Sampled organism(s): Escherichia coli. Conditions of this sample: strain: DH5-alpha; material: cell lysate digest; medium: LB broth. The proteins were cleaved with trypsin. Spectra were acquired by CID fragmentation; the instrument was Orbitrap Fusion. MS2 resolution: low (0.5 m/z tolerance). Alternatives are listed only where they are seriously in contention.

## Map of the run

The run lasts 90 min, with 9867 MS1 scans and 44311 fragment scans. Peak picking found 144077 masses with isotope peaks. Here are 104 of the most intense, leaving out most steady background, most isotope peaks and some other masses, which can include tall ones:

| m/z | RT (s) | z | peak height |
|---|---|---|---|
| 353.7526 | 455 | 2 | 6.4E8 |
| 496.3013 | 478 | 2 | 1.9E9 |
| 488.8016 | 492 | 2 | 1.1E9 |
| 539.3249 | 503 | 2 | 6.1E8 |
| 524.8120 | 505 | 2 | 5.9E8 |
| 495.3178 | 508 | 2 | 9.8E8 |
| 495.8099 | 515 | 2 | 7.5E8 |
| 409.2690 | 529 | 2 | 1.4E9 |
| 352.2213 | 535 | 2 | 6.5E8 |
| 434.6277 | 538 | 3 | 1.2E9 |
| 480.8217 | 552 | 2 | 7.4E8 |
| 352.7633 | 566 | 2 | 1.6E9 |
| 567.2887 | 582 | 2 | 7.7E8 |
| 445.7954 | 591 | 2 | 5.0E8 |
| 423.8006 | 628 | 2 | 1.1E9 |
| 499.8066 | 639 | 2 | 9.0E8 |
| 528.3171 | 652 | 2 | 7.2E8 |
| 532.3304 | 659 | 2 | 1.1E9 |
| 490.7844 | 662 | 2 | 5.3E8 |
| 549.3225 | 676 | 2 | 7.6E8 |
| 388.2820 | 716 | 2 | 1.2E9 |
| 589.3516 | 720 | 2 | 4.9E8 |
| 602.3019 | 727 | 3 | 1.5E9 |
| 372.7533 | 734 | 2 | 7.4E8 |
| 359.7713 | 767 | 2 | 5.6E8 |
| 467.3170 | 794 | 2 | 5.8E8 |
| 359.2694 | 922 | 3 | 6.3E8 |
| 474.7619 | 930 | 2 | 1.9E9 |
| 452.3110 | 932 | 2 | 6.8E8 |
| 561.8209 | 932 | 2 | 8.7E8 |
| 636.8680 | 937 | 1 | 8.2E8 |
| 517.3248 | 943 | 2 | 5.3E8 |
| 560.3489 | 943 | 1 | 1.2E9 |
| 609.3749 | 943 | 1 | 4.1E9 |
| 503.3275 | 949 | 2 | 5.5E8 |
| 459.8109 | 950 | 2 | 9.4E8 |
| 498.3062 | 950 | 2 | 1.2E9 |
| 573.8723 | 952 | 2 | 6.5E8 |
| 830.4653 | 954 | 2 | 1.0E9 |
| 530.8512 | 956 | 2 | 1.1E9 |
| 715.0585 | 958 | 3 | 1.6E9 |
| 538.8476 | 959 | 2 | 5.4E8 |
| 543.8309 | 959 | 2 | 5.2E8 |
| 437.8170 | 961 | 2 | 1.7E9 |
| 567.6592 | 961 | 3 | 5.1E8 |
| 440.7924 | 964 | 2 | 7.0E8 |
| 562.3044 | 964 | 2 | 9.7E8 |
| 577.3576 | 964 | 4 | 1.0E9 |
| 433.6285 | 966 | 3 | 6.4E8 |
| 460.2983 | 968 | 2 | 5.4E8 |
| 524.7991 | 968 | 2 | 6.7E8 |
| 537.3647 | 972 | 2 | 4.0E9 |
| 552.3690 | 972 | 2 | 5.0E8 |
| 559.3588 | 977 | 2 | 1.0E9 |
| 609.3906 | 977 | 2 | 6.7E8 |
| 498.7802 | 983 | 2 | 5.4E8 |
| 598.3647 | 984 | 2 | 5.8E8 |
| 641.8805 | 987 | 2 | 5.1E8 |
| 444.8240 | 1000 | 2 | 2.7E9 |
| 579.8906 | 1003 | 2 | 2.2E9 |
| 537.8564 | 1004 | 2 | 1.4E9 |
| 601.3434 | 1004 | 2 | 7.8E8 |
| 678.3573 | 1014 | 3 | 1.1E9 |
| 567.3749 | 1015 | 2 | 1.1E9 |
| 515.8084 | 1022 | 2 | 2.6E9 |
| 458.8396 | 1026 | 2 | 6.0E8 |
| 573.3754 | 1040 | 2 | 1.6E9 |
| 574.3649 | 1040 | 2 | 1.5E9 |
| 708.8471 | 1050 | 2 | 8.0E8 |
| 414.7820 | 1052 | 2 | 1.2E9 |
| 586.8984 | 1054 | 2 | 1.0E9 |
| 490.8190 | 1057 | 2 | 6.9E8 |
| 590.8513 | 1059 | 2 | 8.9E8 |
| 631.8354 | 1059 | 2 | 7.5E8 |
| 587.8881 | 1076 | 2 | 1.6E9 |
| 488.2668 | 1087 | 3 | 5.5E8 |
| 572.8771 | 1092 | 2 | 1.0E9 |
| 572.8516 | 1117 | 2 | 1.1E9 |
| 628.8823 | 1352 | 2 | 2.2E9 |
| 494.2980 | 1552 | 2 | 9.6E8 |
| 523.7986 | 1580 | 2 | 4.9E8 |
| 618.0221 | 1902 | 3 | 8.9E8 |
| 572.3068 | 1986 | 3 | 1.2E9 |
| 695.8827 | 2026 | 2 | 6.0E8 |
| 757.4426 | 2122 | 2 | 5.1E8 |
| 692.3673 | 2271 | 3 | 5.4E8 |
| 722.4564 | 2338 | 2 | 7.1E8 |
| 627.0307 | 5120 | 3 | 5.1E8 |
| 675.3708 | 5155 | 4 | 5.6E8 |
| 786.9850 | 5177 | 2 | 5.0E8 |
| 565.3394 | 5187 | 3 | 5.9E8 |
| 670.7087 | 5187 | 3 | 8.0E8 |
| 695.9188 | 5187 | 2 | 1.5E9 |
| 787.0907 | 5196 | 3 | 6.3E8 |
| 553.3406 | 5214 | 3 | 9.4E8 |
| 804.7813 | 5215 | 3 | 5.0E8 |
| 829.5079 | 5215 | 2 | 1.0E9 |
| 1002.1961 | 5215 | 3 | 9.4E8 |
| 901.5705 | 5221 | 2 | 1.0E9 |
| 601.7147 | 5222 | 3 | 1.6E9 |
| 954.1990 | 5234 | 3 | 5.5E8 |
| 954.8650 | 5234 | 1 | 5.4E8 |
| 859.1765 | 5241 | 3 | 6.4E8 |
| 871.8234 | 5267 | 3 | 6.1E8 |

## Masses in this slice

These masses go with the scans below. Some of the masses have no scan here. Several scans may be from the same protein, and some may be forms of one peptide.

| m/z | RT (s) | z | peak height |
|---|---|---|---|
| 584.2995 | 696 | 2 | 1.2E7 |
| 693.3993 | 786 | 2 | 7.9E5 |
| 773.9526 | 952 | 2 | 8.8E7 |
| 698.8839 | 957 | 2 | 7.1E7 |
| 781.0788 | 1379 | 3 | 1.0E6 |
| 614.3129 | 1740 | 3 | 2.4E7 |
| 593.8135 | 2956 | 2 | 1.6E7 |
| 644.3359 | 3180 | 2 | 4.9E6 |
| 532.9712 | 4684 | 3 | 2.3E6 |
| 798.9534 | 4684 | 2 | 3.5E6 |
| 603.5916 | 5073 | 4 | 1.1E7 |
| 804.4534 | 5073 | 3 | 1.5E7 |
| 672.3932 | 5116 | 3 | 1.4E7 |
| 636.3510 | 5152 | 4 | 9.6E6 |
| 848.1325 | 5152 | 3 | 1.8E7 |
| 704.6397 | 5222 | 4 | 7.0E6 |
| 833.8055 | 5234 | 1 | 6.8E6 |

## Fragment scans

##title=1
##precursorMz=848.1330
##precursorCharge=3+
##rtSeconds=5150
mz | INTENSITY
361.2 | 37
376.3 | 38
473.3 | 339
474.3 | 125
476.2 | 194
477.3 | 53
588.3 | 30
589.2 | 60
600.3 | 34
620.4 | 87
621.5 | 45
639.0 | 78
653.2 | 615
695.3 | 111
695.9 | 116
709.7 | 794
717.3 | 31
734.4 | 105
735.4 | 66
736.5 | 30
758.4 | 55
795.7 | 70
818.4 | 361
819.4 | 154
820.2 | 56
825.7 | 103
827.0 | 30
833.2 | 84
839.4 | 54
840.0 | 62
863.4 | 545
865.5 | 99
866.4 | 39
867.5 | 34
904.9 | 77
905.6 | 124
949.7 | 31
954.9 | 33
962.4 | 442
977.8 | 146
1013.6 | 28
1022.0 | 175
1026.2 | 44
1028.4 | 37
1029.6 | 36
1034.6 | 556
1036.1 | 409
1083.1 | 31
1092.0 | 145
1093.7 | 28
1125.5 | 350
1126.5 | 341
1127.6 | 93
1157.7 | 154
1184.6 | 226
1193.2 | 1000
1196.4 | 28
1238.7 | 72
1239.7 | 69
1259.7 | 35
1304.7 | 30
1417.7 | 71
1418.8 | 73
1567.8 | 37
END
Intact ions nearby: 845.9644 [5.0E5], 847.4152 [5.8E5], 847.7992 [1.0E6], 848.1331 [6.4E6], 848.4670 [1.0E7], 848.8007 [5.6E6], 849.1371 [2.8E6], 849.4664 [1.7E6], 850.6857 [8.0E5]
Proposed sequence: [TMT6plex]-MDIGGDK[TMT6plex]ELPYMNFPK[TMT6plex]
Confidence: secure, 99%
Also possible: none close
Peaks accounted for:
  709.7 b9++
  653.2 b8++
  863.4 y10++
  962.4 b13++
  818.4 b6
  1125.5 y7
  473.3 y2
  476.2 b2
  819.4 b6 isotope
  1157.7 b7-H2O
  977.8 y13++
  1092.0 y15++
  474.3 y2 isotope
  734.4 y4
  865.5 y5
  620.4 y3
  904.9 b12++
  1418.8 b9 isotope
  1238.7 y8
  1417.7 b9
  1239.7 y8 isotope
  589.2 b3
  758.4 b10++
  839.4 b11++
  477.3 b2 isotope
  621.5 y3 isotope
  866.4 y5 isotope
  376.3 y1
  361.2 b1
  1028.4 y6
  717.3 y4-NH3
  588.3 b7++
  1304.7 b8

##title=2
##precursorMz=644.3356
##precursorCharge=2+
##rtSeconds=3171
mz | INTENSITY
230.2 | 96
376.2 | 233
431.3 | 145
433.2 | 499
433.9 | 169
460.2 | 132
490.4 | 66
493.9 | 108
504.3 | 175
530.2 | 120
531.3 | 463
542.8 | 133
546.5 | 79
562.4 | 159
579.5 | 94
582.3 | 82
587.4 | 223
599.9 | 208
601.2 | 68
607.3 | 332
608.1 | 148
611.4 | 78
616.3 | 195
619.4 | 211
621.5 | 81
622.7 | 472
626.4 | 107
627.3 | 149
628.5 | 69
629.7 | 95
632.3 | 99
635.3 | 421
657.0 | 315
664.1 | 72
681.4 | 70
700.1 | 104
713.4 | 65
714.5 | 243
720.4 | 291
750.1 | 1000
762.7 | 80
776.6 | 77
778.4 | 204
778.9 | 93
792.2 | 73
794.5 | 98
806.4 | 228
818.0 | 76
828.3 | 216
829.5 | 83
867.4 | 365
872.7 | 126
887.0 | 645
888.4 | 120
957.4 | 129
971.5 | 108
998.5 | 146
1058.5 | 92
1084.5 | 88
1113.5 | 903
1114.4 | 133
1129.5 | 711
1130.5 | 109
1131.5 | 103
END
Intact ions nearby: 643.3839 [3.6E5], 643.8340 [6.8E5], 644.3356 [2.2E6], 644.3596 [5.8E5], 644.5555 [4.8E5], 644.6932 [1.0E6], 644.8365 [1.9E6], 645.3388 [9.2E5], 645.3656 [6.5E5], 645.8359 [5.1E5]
Proposed sequence: [TMT6plex]-TEFLFMDR
Confidence: probable, 95%
Also possible: none close
Peaks accounted for:
  1113.5 b7
  635.3 prec-H2O++
  867.4 b5
  607.3 b3
  720.4 b4
  828.3 y6
  998.5 b6
  1114.4 b7 isotope
  460.2 b2
  957.4 y7
  829.5 y6 isotope
  664.1 y5-NH3
  681.4 y5

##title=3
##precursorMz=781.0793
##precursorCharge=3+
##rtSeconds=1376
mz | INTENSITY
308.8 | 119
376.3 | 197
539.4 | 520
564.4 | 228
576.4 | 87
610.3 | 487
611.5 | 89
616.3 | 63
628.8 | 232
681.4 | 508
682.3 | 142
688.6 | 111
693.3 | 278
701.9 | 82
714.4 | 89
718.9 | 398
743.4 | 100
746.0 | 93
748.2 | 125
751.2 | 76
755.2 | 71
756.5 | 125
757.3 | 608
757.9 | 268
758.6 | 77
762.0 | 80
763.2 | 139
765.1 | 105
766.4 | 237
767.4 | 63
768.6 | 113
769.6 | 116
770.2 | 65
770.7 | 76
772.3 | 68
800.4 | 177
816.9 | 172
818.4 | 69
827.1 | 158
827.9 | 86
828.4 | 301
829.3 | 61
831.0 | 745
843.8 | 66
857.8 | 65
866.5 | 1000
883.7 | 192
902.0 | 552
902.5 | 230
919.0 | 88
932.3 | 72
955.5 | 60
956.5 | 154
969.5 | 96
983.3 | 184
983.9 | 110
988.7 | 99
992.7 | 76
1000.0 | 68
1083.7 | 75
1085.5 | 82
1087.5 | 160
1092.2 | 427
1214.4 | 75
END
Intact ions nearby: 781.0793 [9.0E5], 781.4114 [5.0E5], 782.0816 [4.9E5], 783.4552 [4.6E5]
Proposed sequence: [TMT6plex]-DRDALPTEEEQFAAYK[TMT6plex]
Confidence: secure, 99%
Also possible: none close
Peaks accounted for:
  866.5 b13++
  831.0 b12++
  757.3 b11++
  902.0 b14++
  539.4 y2
  681.4 y4
  610.3 y3
  828.4 y5
  693.3 b10++
  628.8 b9++
  564.4 b8++
  376.3 y1
  983.3 b15++
  800.4 b5
  956.5 y6
  682.3 y4 isotope
  308.8 b3++
  1085.5 y7
  1214.4 y8
  616.3 b3
  829.3 y5 isotope

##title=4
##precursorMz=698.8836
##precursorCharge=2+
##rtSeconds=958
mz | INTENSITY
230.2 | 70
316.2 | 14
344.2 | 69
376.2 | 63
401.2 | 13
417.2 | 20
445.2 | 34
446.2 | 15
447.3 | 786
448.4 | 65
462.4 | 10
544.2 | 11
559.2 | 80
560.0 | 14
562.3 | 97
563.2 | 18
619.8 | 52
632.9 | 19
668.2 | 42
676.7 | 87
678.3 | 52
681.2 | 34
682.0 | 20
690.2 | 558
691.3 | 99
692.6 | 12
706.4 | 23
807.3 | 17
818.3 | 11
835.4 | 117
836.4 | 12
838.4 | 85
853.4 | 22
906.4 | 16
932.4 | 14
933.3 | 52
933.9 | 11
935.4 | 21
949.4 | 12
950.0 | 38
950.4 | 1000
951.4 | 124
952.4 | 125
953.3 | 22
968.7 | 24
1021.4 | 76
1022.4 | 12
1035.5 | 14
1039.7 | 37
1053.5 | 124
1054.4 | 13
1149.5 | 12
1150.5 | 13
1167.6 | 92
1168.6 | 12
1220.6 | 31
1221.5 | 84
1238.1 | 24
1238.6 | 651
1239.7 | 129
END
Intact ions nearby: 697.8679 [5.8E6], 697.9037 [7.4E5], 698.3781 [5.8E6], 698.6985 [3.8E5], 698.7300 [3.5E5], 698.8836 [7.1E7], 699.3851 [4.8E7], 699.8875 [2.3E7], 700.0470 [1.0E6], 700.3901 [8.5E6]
Proposed sequence: [TMT6plex]-NTNFEDAK[TMT6plex]
Confidence: secure, 99%
Also possible: none close
Peaks accounted for:
  950.4 b6
  447.3 y2
  690.2 prec-H2O++
  952.4 y6
  1053.5 y7
  951.4 b6 isotope
  835.4 b5
  562.3 y3
  838.4 y5
  559.2 b3
  1021.4 b7
  344.2 b1
  448.4 y2 isotope
  376.2 y1
  933.3 b6-NH3
  678.3 a4
  445.2 b2
  706.4 b4
  953.3 y6 isotope
  935.4 y6-NH3
  563.2 y3 isotope
  932.4 b6-H2O
  1054.4 y7 isotope
  1022.4 b7 isotope
  836.4 b5 isotope

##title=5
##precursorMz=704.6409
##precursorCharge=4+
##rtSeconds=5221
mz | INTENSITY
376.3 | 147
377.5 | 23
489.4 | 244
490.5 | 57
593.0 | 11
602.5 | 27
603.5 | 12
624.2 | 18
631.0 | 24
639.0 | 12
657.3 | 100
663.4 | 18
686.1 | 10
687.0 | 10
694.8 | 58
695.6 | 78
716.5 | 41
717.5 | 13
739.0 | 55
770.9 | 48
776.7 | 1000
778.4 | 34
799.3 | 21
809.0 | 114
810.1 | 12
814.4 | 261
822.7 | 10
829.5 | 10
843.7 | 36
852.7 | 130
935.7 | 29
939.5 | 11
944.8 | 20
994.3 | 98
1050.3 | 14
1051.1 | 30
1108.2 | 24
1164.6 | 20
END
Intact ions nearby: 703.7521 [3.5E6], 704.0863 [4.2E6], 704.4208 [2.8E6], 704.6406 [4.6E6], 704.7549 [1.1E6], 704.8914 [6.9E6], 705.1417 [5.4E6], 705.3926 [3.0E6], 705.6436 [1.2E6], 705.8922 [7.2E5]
Proposed sequence: [TMT6plex]-GNDMISHLYQPMSPSVLNLIK[TMT6plex]
Confidence: secure, 99%
Also possible: none close
Peaks accounted for:
  776.7 b19+++
  489.4 y2
  376.3 y1
  852.7 b13++
  809.0 b12++
  657.3 y15+++ or y10-H2O++
  994.3 b16++
  694.8 b10++
  490.5 y2 isotope
  716.5 y4
  778.4 y12++
  602.5 y3
  631.0 b9++
  377.5 y1 isotope
  944.8 b15++
  717.5 y4 isotope
  603.5 y3 isotope

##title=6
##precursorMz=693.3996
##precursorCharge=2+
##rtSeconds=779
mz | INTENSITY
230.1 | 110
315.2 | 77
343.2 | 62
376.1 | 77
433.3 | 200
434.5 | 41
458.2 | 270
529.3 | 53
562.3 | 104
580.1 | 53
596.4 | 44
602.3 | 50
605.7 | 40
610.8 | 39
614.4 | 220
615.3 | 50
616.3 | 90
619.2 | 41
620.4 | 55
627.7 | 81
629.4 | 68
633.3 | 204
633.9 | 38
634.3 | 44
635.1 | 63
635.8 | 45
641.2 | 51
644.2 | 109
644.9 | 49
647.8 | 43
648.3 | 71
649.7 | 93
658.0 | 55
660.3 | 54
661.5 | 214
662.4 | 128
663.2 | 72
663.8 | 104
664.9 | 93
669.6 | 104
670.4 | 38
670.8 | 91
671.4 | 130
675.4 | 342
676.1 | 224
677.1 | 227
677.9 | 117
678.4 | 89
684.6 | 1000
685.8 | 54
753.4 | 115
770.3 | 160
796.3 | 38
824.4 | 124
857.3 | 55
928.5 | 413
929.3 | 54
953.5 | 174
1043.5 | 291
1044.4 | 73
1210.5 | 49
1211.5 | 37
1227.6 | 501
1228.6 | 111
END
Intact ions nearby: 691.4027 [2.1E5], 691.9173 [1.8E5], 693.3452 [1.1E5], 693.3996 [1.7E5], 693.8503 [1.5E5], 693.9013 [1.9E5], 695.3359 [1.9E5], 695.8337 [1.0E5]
Proposed sequence: [TMT6plex]-IDASHAEGK[TMT6plex]
Confidence: secure, 99%
Also possible: none close
Peaks accounted for:
  684.6 prec-H2O++
  928.5 y7
  1043.5 y8
  458.2 b2
  633.3 y4
  433.3 y2
  953.5 b7
  770.3 y5
  824.4 b6
  753.4 b5
  562.3 y3
  616.3 b4
  315.2 a1
  1044.4 y8 isotope
  343.2 b1
  529.3 b3

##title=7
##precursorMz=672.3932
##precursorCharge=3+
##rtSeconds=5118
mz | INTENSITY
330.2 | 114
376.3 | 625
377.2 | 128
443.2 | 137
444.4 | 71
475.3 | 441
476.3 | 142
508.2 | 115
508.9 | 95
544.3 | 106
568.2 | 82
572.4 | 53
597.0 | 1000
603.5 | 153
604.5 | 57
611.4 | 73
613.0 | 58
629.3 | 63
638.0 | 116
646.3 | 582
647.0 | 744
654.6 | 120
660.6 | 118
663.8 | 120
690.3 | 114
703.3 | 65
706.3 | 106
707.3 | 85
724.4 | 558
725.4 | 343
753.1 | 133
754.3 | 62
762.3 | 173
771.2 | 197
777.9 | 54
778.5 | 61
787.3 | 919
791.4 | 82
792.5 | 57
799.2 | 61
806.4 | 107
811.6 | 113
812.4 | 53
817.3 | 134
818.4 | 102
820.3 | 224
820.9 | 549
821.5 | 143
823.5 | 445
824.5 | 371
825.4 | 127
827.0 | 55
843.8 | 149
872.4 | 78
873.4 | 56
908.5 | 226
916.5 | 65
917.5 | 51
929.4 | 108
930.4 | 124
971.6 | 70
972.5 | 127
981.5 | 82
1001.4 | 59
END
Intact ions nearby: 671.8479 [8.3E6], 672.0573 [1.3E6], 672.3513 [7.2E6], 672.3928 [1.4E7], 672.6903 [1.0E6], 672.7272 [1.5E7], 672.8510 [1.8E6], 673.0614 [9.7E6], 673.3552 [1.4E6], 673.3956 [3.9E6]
Proposed sequence: SLELPAIVGTGSVTSQVK[TMT6plex]
Confidence: secure, 99%
Also possible: none close
Peaks accounted for:
  597.0 y10++
  787.3 y14++
  376.3 y1
  646.3 y11++
  724.4 b7
  820.9 b17++
  823.5 b8
  475.3 y2
  725.4 b7 isotope
  908.5 y16++
  771.2 b16++
  603.5 y3
  843.8 y15++
  476.3 y2 isotope
  443.2 b4
  377.2 y1 isotope
  654.6 b14-H2O++
  330.2 b3
  690.3 y4
  811.6 b17-H2O++
  791.4 y5
  568.2 y9++
  981.5 b10
  872.4 y6-H2O
  611.4 b6
  613.0 b13++
  604.5 y3 isotope
  873.4 y6-H2O isotope

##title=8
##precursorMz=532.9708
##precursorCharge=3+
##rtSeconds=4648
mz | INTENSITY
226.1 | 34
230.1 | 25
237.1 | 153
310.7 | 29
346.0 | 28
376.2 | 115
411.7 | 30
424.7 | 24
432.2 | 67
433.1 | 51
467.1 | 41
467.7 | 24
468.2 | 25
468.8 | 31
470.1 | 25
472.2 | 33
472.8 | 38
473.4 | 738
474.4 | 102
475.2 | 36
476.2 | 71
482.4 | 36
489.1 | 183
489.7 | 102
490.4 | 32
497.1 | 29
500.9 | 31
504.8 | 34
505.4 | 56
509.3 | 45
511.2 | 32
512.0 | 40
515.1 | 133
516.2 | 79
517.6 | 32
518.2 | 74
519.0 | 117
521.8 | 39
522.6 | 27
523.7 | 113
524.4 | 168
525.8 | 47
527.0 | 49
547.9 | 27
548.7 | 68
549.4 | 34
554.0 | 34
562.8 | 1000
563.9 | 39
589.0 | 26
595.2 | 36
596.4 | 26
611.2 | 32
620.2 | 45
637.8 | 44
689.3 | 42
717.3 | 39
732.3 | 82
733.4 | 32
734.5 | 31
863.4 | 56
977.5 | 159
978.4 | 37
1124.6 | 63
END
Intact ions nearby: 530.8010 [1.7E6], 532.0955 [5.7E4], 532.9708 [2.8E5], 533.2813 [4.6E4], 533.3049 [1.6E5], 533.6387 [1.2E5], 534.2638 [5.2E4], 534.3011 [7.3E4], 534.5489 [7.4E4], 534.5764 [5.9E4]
Relative to scan 1, this peptide measures about 945.49 Da lighter. Recurring here: scan 1's y1 and y2. Shifted by that mass, divided by the ion's charge: that scan's b9 to 472.2 (b2 here), b12++ to 432.2 (b5++ here).
Proposed sequence: [TMT6plex]-ELPYMNFPK[TMT6plex]
Confidence: secure, 99%
Also possible: none close
Peaks accounted for:
  562.8 b7++
  473.4 y2
  489.1 b6++
  977.5 b6
  237.1 y2++ or b2++
  515.1 y6++
  376.2 y1
  474.4 y2 isotope
  732.3 b4
  432.2 b5++
  1124.6 b7
  863.4 b5
  978.4 b6 isotope
  472.2 b2
  733.4 b4 isotope

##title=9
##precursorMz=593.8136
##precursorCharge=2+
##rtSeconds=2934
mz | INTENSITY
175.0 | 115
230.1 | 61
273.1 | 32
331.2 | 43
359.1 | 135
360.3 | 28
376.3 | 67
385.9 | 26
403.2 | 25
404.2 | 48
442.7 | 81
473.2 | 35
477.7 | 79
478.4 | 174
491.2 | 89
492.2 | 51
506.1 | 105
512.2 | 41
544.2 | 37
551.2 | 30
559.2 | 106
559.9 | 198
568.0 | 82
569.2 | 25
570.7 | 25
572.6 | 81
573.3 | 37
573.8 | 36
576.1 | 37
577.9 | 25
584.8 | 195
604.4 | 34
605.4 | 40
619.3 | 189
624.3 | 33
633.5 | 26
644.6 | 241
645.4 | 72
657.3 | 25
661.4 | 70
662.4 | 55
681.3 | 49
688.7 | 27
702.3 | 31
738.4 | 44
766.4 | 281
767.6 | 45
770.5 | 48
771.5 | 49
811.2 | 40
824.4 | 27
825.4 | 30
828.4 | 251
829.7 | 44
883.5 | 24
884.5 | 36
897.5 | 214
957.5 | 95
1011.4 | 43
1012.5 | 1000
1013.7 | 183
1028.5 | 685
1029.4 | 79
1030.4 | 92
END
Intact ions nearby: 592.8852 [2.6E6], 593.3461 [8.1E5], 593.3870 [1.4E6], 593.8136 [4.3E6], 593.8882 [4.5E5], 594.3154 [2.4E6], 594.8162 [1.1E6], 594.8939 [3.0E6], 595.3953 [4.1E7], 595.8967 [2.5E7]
Relative to scan 2, this peptide measures about 101.04 Da lighter. Shared peaks include that scan's y5 and y6. Moved by the same mass: that scan's b2 to 359.1 (b1 here), b3 to 506.1 (b2 here), b4 to 619.3 (b3 here), b5 to 766.4 (b4 here), b6 to 897.5 (b5 here).
Proposed sequence: [TMT6plex]-EFLFMDR
Confidence: secure, 99%
Also possible: none close
Peaks accounted for:
  1012.5 b6
  766.4 b4
  828.4 y6
  897.5 b5
  584.8 prec-H2O++
  619.3 b3
  1013.7 b6 isotope
  359.1 b1
  175.0 y1
  506.1 b2
  681.3 y5
  404.2 y3-NH3
  767.6 b4 isotope
  738.4 a4
  331.2 a1
  811.2 y6-NH3
  273.1 y2-NH3
  551.2 y4-NH3
  360.3 b1 isotope
  403.2 y3-H2O

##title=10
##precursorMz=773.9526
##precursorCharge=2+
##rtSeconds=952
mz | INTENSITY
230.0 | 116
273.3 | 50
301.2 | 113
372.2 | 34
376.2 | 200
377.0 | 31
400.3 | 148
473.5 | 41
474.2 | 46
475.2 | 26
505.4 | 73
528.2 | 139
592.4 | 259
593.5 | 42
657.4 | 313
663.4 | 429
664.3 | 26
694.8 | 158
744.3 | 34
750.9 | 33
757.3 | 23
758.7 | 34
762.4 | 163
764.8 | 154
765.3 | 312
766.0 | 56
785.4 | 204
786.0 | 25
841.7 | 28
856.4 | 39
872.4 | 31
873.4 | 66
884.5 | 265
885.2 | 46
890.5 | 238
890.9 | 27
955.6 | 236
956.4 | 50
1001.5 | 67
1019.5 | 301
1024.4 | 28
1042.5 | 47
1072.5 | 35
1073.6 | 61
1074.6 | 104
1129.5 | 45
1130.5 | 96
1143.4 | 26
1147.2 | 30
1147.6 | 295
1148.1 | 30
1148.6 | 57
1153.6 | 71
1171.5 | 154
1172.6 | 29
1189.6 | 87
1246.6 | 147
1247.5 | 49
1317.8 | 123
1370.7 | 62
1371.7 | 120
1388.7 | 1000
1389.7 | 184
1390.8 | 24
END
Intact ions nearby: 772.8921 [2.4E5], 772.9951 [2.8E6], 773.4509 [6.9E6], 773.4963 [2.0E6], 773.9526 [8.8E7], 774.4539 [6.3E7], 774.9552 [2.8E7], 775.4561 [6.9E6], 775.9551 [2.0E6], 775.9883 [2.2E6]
Proposed sequence: [TMT6plex]-AVQEQVASEK[TMT6plex]
Confidence: secure, 99%
Also possible: none close
Peaks accounted for:
  663.4 y4
  657.4 b4
  765.3 prec-H2O++
  1019.5 y7
  1147.6 y8
  884.5 b6
  592.4 y3
  890.5 y6
  955.6 b7
  785.4 b5
  376.2 y1
  762.4 y5
  1171.5 b9
  400.3 b2
  1246.6 y9
  528.2 b3
  301.2 b1
  1130.5 y8-NH3
  505.4 y2
  1153.6 b9-H2O
  1001.5 y7-H2O
  873.4 y6-NH3
  273.3 a1
  956.4 b7 isotope
  1247.5 y9 isotope
  1042.5 b8
  1129.5 y8-H2O
  593.5 y3 isotope
  856.4 a6
  744.3 y5-H2O
  372.2 a2
  377.0 y1 isotope
  872.4 y6-H2O
  1172.6 b9 isotope
  1024.4 b8-H2O
  664.3 y4 isotope

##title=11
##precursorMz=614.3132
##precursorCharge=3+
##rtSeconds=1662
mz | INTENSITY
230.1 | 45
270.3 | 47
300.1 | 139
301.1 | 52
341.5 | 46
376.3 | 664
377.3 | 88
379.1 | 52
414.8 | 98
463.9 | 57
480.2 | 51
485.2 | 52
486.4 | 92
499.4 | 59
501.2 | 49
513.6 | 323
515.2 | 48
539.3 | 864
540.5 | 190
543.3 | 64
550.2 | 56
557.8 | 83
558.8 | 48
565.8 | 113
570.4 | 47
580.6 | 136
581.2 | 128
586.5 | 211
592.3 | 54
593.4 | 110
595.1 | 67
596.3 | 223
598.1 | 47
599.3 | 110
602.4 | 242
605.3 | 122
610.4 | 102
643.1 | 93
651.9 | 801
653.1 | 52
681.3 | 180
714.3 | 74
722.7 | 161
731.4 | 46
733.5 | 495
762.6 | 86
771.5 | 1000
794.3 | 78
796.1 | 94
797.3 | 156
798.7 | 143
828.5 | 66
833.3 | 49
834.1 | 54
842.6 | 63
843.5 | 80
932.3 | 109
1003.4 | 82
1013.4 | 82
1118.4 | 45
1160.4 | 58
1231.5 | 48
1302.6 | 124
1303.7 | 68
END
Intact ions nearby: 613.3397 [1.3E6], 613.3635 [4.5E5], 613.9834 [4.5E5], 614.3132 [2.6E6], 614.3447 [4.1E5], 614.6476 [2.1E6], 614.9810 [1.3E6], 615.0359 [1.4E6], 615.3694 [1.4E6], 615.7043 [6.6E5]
Against scan 3, this peptide measures about 500.30 Da lighter. The peaks in common include that scan's y1, y2, y3, y4 and y5. Moved by the same mass, divided by the ion's charge: scan 3's b5 to 300.1 (b3 here), b12++ to 580.6 (b10++ here), b14++ to 651.9 (b12++ here), b15++ to 733.5 (b13++ here).
Proposed sequence: DALPTEEEQFAAYK[TMT6plex]
Confidence: secure, 99%
Also possible: none close
Peaks accounted for:
  771.5 y11++
  539.3 y2
  651.9 b12++
  376.3 y1
  733.5 b13++
  681.3 y4
  722.7 y10++
  300.1 b3
  580.6 b10++
  1302.6 b12
  593.4 y3-NH3
  610.4 y3
  414.8 y5++
  643.1 b12-H2O++
  377.3 y1 isotope
  762.6 y11-H2O++
  1013.4 b9
  1303.7 b12 isotope
  828.5 y5
  543.3 y7++
  1160.4 b10
  592.3 y3-H2O
  480.2 b5-H2O
  1231.5 b11
  270.3 y2++

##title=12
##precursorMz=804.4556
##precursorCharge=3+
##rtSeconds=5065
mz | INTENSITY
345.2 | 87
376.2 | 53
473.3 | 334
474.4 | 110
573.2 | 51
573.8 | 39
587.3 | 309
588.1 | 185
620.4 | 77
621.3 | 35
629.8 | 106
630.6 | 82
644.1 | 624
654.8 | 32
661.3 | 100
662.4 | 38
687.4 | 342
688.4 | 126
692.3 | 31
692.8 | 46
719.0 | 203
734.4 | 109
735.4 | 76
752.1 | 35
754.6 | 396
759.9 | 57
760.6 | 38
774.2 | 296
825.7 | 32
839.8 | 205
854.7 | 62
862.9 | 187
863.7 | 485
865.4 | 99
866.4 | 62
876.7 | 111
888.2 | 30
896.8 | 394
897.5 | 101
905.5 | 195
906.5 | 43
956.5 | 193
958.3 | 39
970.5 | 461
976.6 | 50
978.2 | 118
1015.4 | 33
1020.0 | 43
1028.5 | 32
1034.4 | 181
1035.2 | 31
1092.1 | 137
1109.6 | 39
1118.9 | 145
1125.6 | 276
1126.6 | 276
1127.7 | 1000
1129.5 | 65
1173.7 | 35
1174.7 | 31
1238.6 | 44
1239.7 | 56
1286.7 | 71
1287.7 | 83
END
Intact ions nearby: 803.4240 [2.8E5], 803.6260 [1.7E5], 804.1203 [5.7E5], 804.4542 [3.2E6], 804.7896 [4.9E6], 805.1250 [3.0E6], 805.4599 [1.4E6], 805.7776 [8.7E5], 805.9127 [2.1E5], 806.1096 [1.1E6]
Compared with scan 1, the neutral mass is about 131.03 Da lighter. Recurring here: scan 1's y2, y3, y4, y5, y6, y7, y8 and y10++. Moved by the same mass, divided by the ion's charge: scan 1's b2 to 345.2 (b1 here), b6 to 687.4 (b5 here), b8 to 1173.7 (b7 here), b8++ to 587.3 (b7++ here), b9 to 1286.7 (b8 here).
Proposed sequence: [TMT6plex]-DIGGDK[TMT6plex]ELPYMNFPK[TMT6plex]
Confidence: secure, 99%
Also possible: none close
Peaks accounted for:
  644.1 b8++
  970.5 b13++
  896.8 b12++
  687.4 b5
  473.3 y2
  587.3 b7++
  774.2 b10++
  1125.6 y7
  839.8 b11++
  862.9 y10++
  1034.4 y14++
  688.4 b5 isotope
  474.4 y2 isotope
  734.4 y4
  865.4 y5
  345.2 b1
  620.4 y3
  1286.7 b8
  866.4 y5 isotope
  376.2 y1
  1238.6 y8
  621.3 y3 isotope
  1173.7 b7
  1028.5 y6
  1174.7 b7 isotope

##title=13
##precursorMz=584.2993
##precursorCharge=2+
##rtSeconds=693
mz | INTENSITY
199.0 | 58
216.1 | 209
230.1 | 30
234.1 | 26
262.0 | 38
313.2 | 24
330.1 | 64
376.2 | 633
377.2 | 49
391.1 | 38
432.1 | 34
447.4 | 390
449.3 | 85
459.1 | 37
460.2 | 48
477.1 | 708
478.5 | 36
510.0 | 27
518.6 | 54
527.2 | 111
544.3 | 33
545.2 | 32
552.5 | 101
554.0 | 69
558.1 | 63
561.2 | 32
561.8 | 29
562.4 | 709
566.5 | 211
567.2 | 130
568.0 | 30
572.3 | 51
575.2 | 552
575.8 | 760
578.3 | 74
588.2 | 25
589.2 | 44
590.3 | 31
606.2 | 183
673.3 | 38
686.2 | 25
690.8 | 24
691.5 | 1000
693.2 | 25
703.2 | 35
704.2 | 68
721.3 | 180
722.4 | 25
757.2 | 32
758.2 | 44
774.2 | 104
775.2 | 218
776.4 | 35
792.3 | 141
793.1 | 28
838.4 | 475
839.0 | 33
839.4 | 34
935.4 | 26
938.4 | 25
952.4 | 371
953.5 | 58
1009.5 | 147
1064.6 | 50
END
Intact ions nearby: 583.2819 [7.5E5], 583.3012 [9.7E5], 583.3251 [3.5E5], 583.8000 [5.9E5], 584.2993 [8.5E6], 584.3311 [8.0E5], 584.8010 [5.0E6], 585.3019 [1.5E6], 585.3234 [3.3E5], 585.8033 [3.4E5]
Against scan 4, this peptide measures about 229.17 Da lighter. Recurring here: scan 4's y1, y2, y3, y5 and y6. Moved by the same mass: that scan's b2 to 216.1, b3 to 330.1, b4 to 477.1, b5 to 606.2, b6 to 721.3.
Proposed sequence: NTNFEDAK[TMT6plex]
Confidence: secure, 99%
Also possible: none close
Peaks accounted for:
  691.5 y4
  562.4 y3
  477.1 b4
  376.2 y1
  575.2 prec-H2O++
  838.4 y5
  447.4 y2
  952.4 y6
  775.2 b7-NH3
  216.1 b2
  606.2 b5
  721.3 b6
  792.3 b7
  527.2 y7++
  774.2 b7-H2O
  704.2 b6-NH3
  330.1 b3
  199.0 b2-NH3
  953.5 y6 isotope
  377.2 y1 isotope
  460.2 b4-NH3
  589.2 b5-NH3
  673.3 y4-H2O
  459.1 b4-H2O
  776.4 b7-NH3 isotope
  703.2 b6-H2O
  544.3 y3-H2O
  793.1 b7 isotope
  935.4 y6-NH3
  722.4 b6 isotope
  693.2 a6
  588.2 b5-H2O
  313.2 b3-NH3

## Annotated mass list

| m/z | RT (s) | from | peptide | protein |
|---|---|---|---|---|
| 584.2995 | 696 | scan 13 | NTNFEDAK[TMT6plex] | ptsI |
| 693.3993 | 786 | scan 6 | [TMT6plex]-IDASHAEGK[TMT6plex] | ptsI |
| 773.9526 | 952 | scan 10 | [TMT6plex]-AVQEQVASEK[TMT6plex] | ptsI |
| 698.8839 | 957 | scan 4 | [TMT6plex]-NTNFEDAK[TMT6plex] | ptsI |
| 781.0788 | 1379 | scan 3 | [TMT6plex]-DRDALPTEEEQFAAYK[TMT6plex] | ptsI |
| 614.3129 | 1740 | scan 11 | DALPTEEEQFAAYK[TMT6plex] | ptsI |
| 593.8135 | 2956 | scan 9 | [TMT6plex]-EFLFMDR | ptsI |
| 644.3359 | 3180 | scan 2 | [TMT6plex]-TEFLFMDR | ptsI |
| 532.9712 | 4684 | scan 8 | [TMT6plex]-ELPYMNFPK[TMT6plex] | ptsI |
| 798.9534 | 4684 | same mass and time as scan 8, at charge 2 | [TMT6plex]-ELPYMNFPK[TMT6plex] | ptsI |
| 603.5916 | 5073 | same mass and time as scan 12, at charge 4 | [TMT6plex]-DIGGDK[TMT6plex]ELPYMNFPK[TMT6plex] | ptsI |
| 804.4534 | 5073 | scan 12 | [TMT6plex]-DIGGDK[TMT6plex]ELPYMNFPK[TMT6plex] | ptsI |
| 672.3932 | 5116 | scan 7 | SLELPAIVGTGSVTSQVK[TMT6plex] | ptsI |
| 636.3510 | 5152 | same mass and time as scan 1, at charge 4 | [TMT6plex]-MDIGGDK[TMT6plex]ELPYMNFPK[TMT6plex] | ptsI |
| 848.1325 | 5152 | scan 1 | [TMT6plex]-MDIGGDK[TMT6plex]ELPYMNFPK[TMT6plex] | ptsI |
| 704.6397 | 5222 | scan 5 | [TMT6plex]-GNDMISHLYQPMSPSVLNLIK[TMT6plex] | ptsI |
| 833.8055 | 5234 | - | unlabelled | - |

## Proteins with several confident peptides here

- Scans 1, 2, 3, 4, 5, 6, 7, 8, 9, 10, 11, 12 and 13: 12 peptides of Phosphoenolpyruvate-protein phosphotransferase (ptsI, P08839). These scans cover residues 196-213, 241-250, 297-318, 334-349, 466-486, 489-497 and 539-546 of its 575 residues.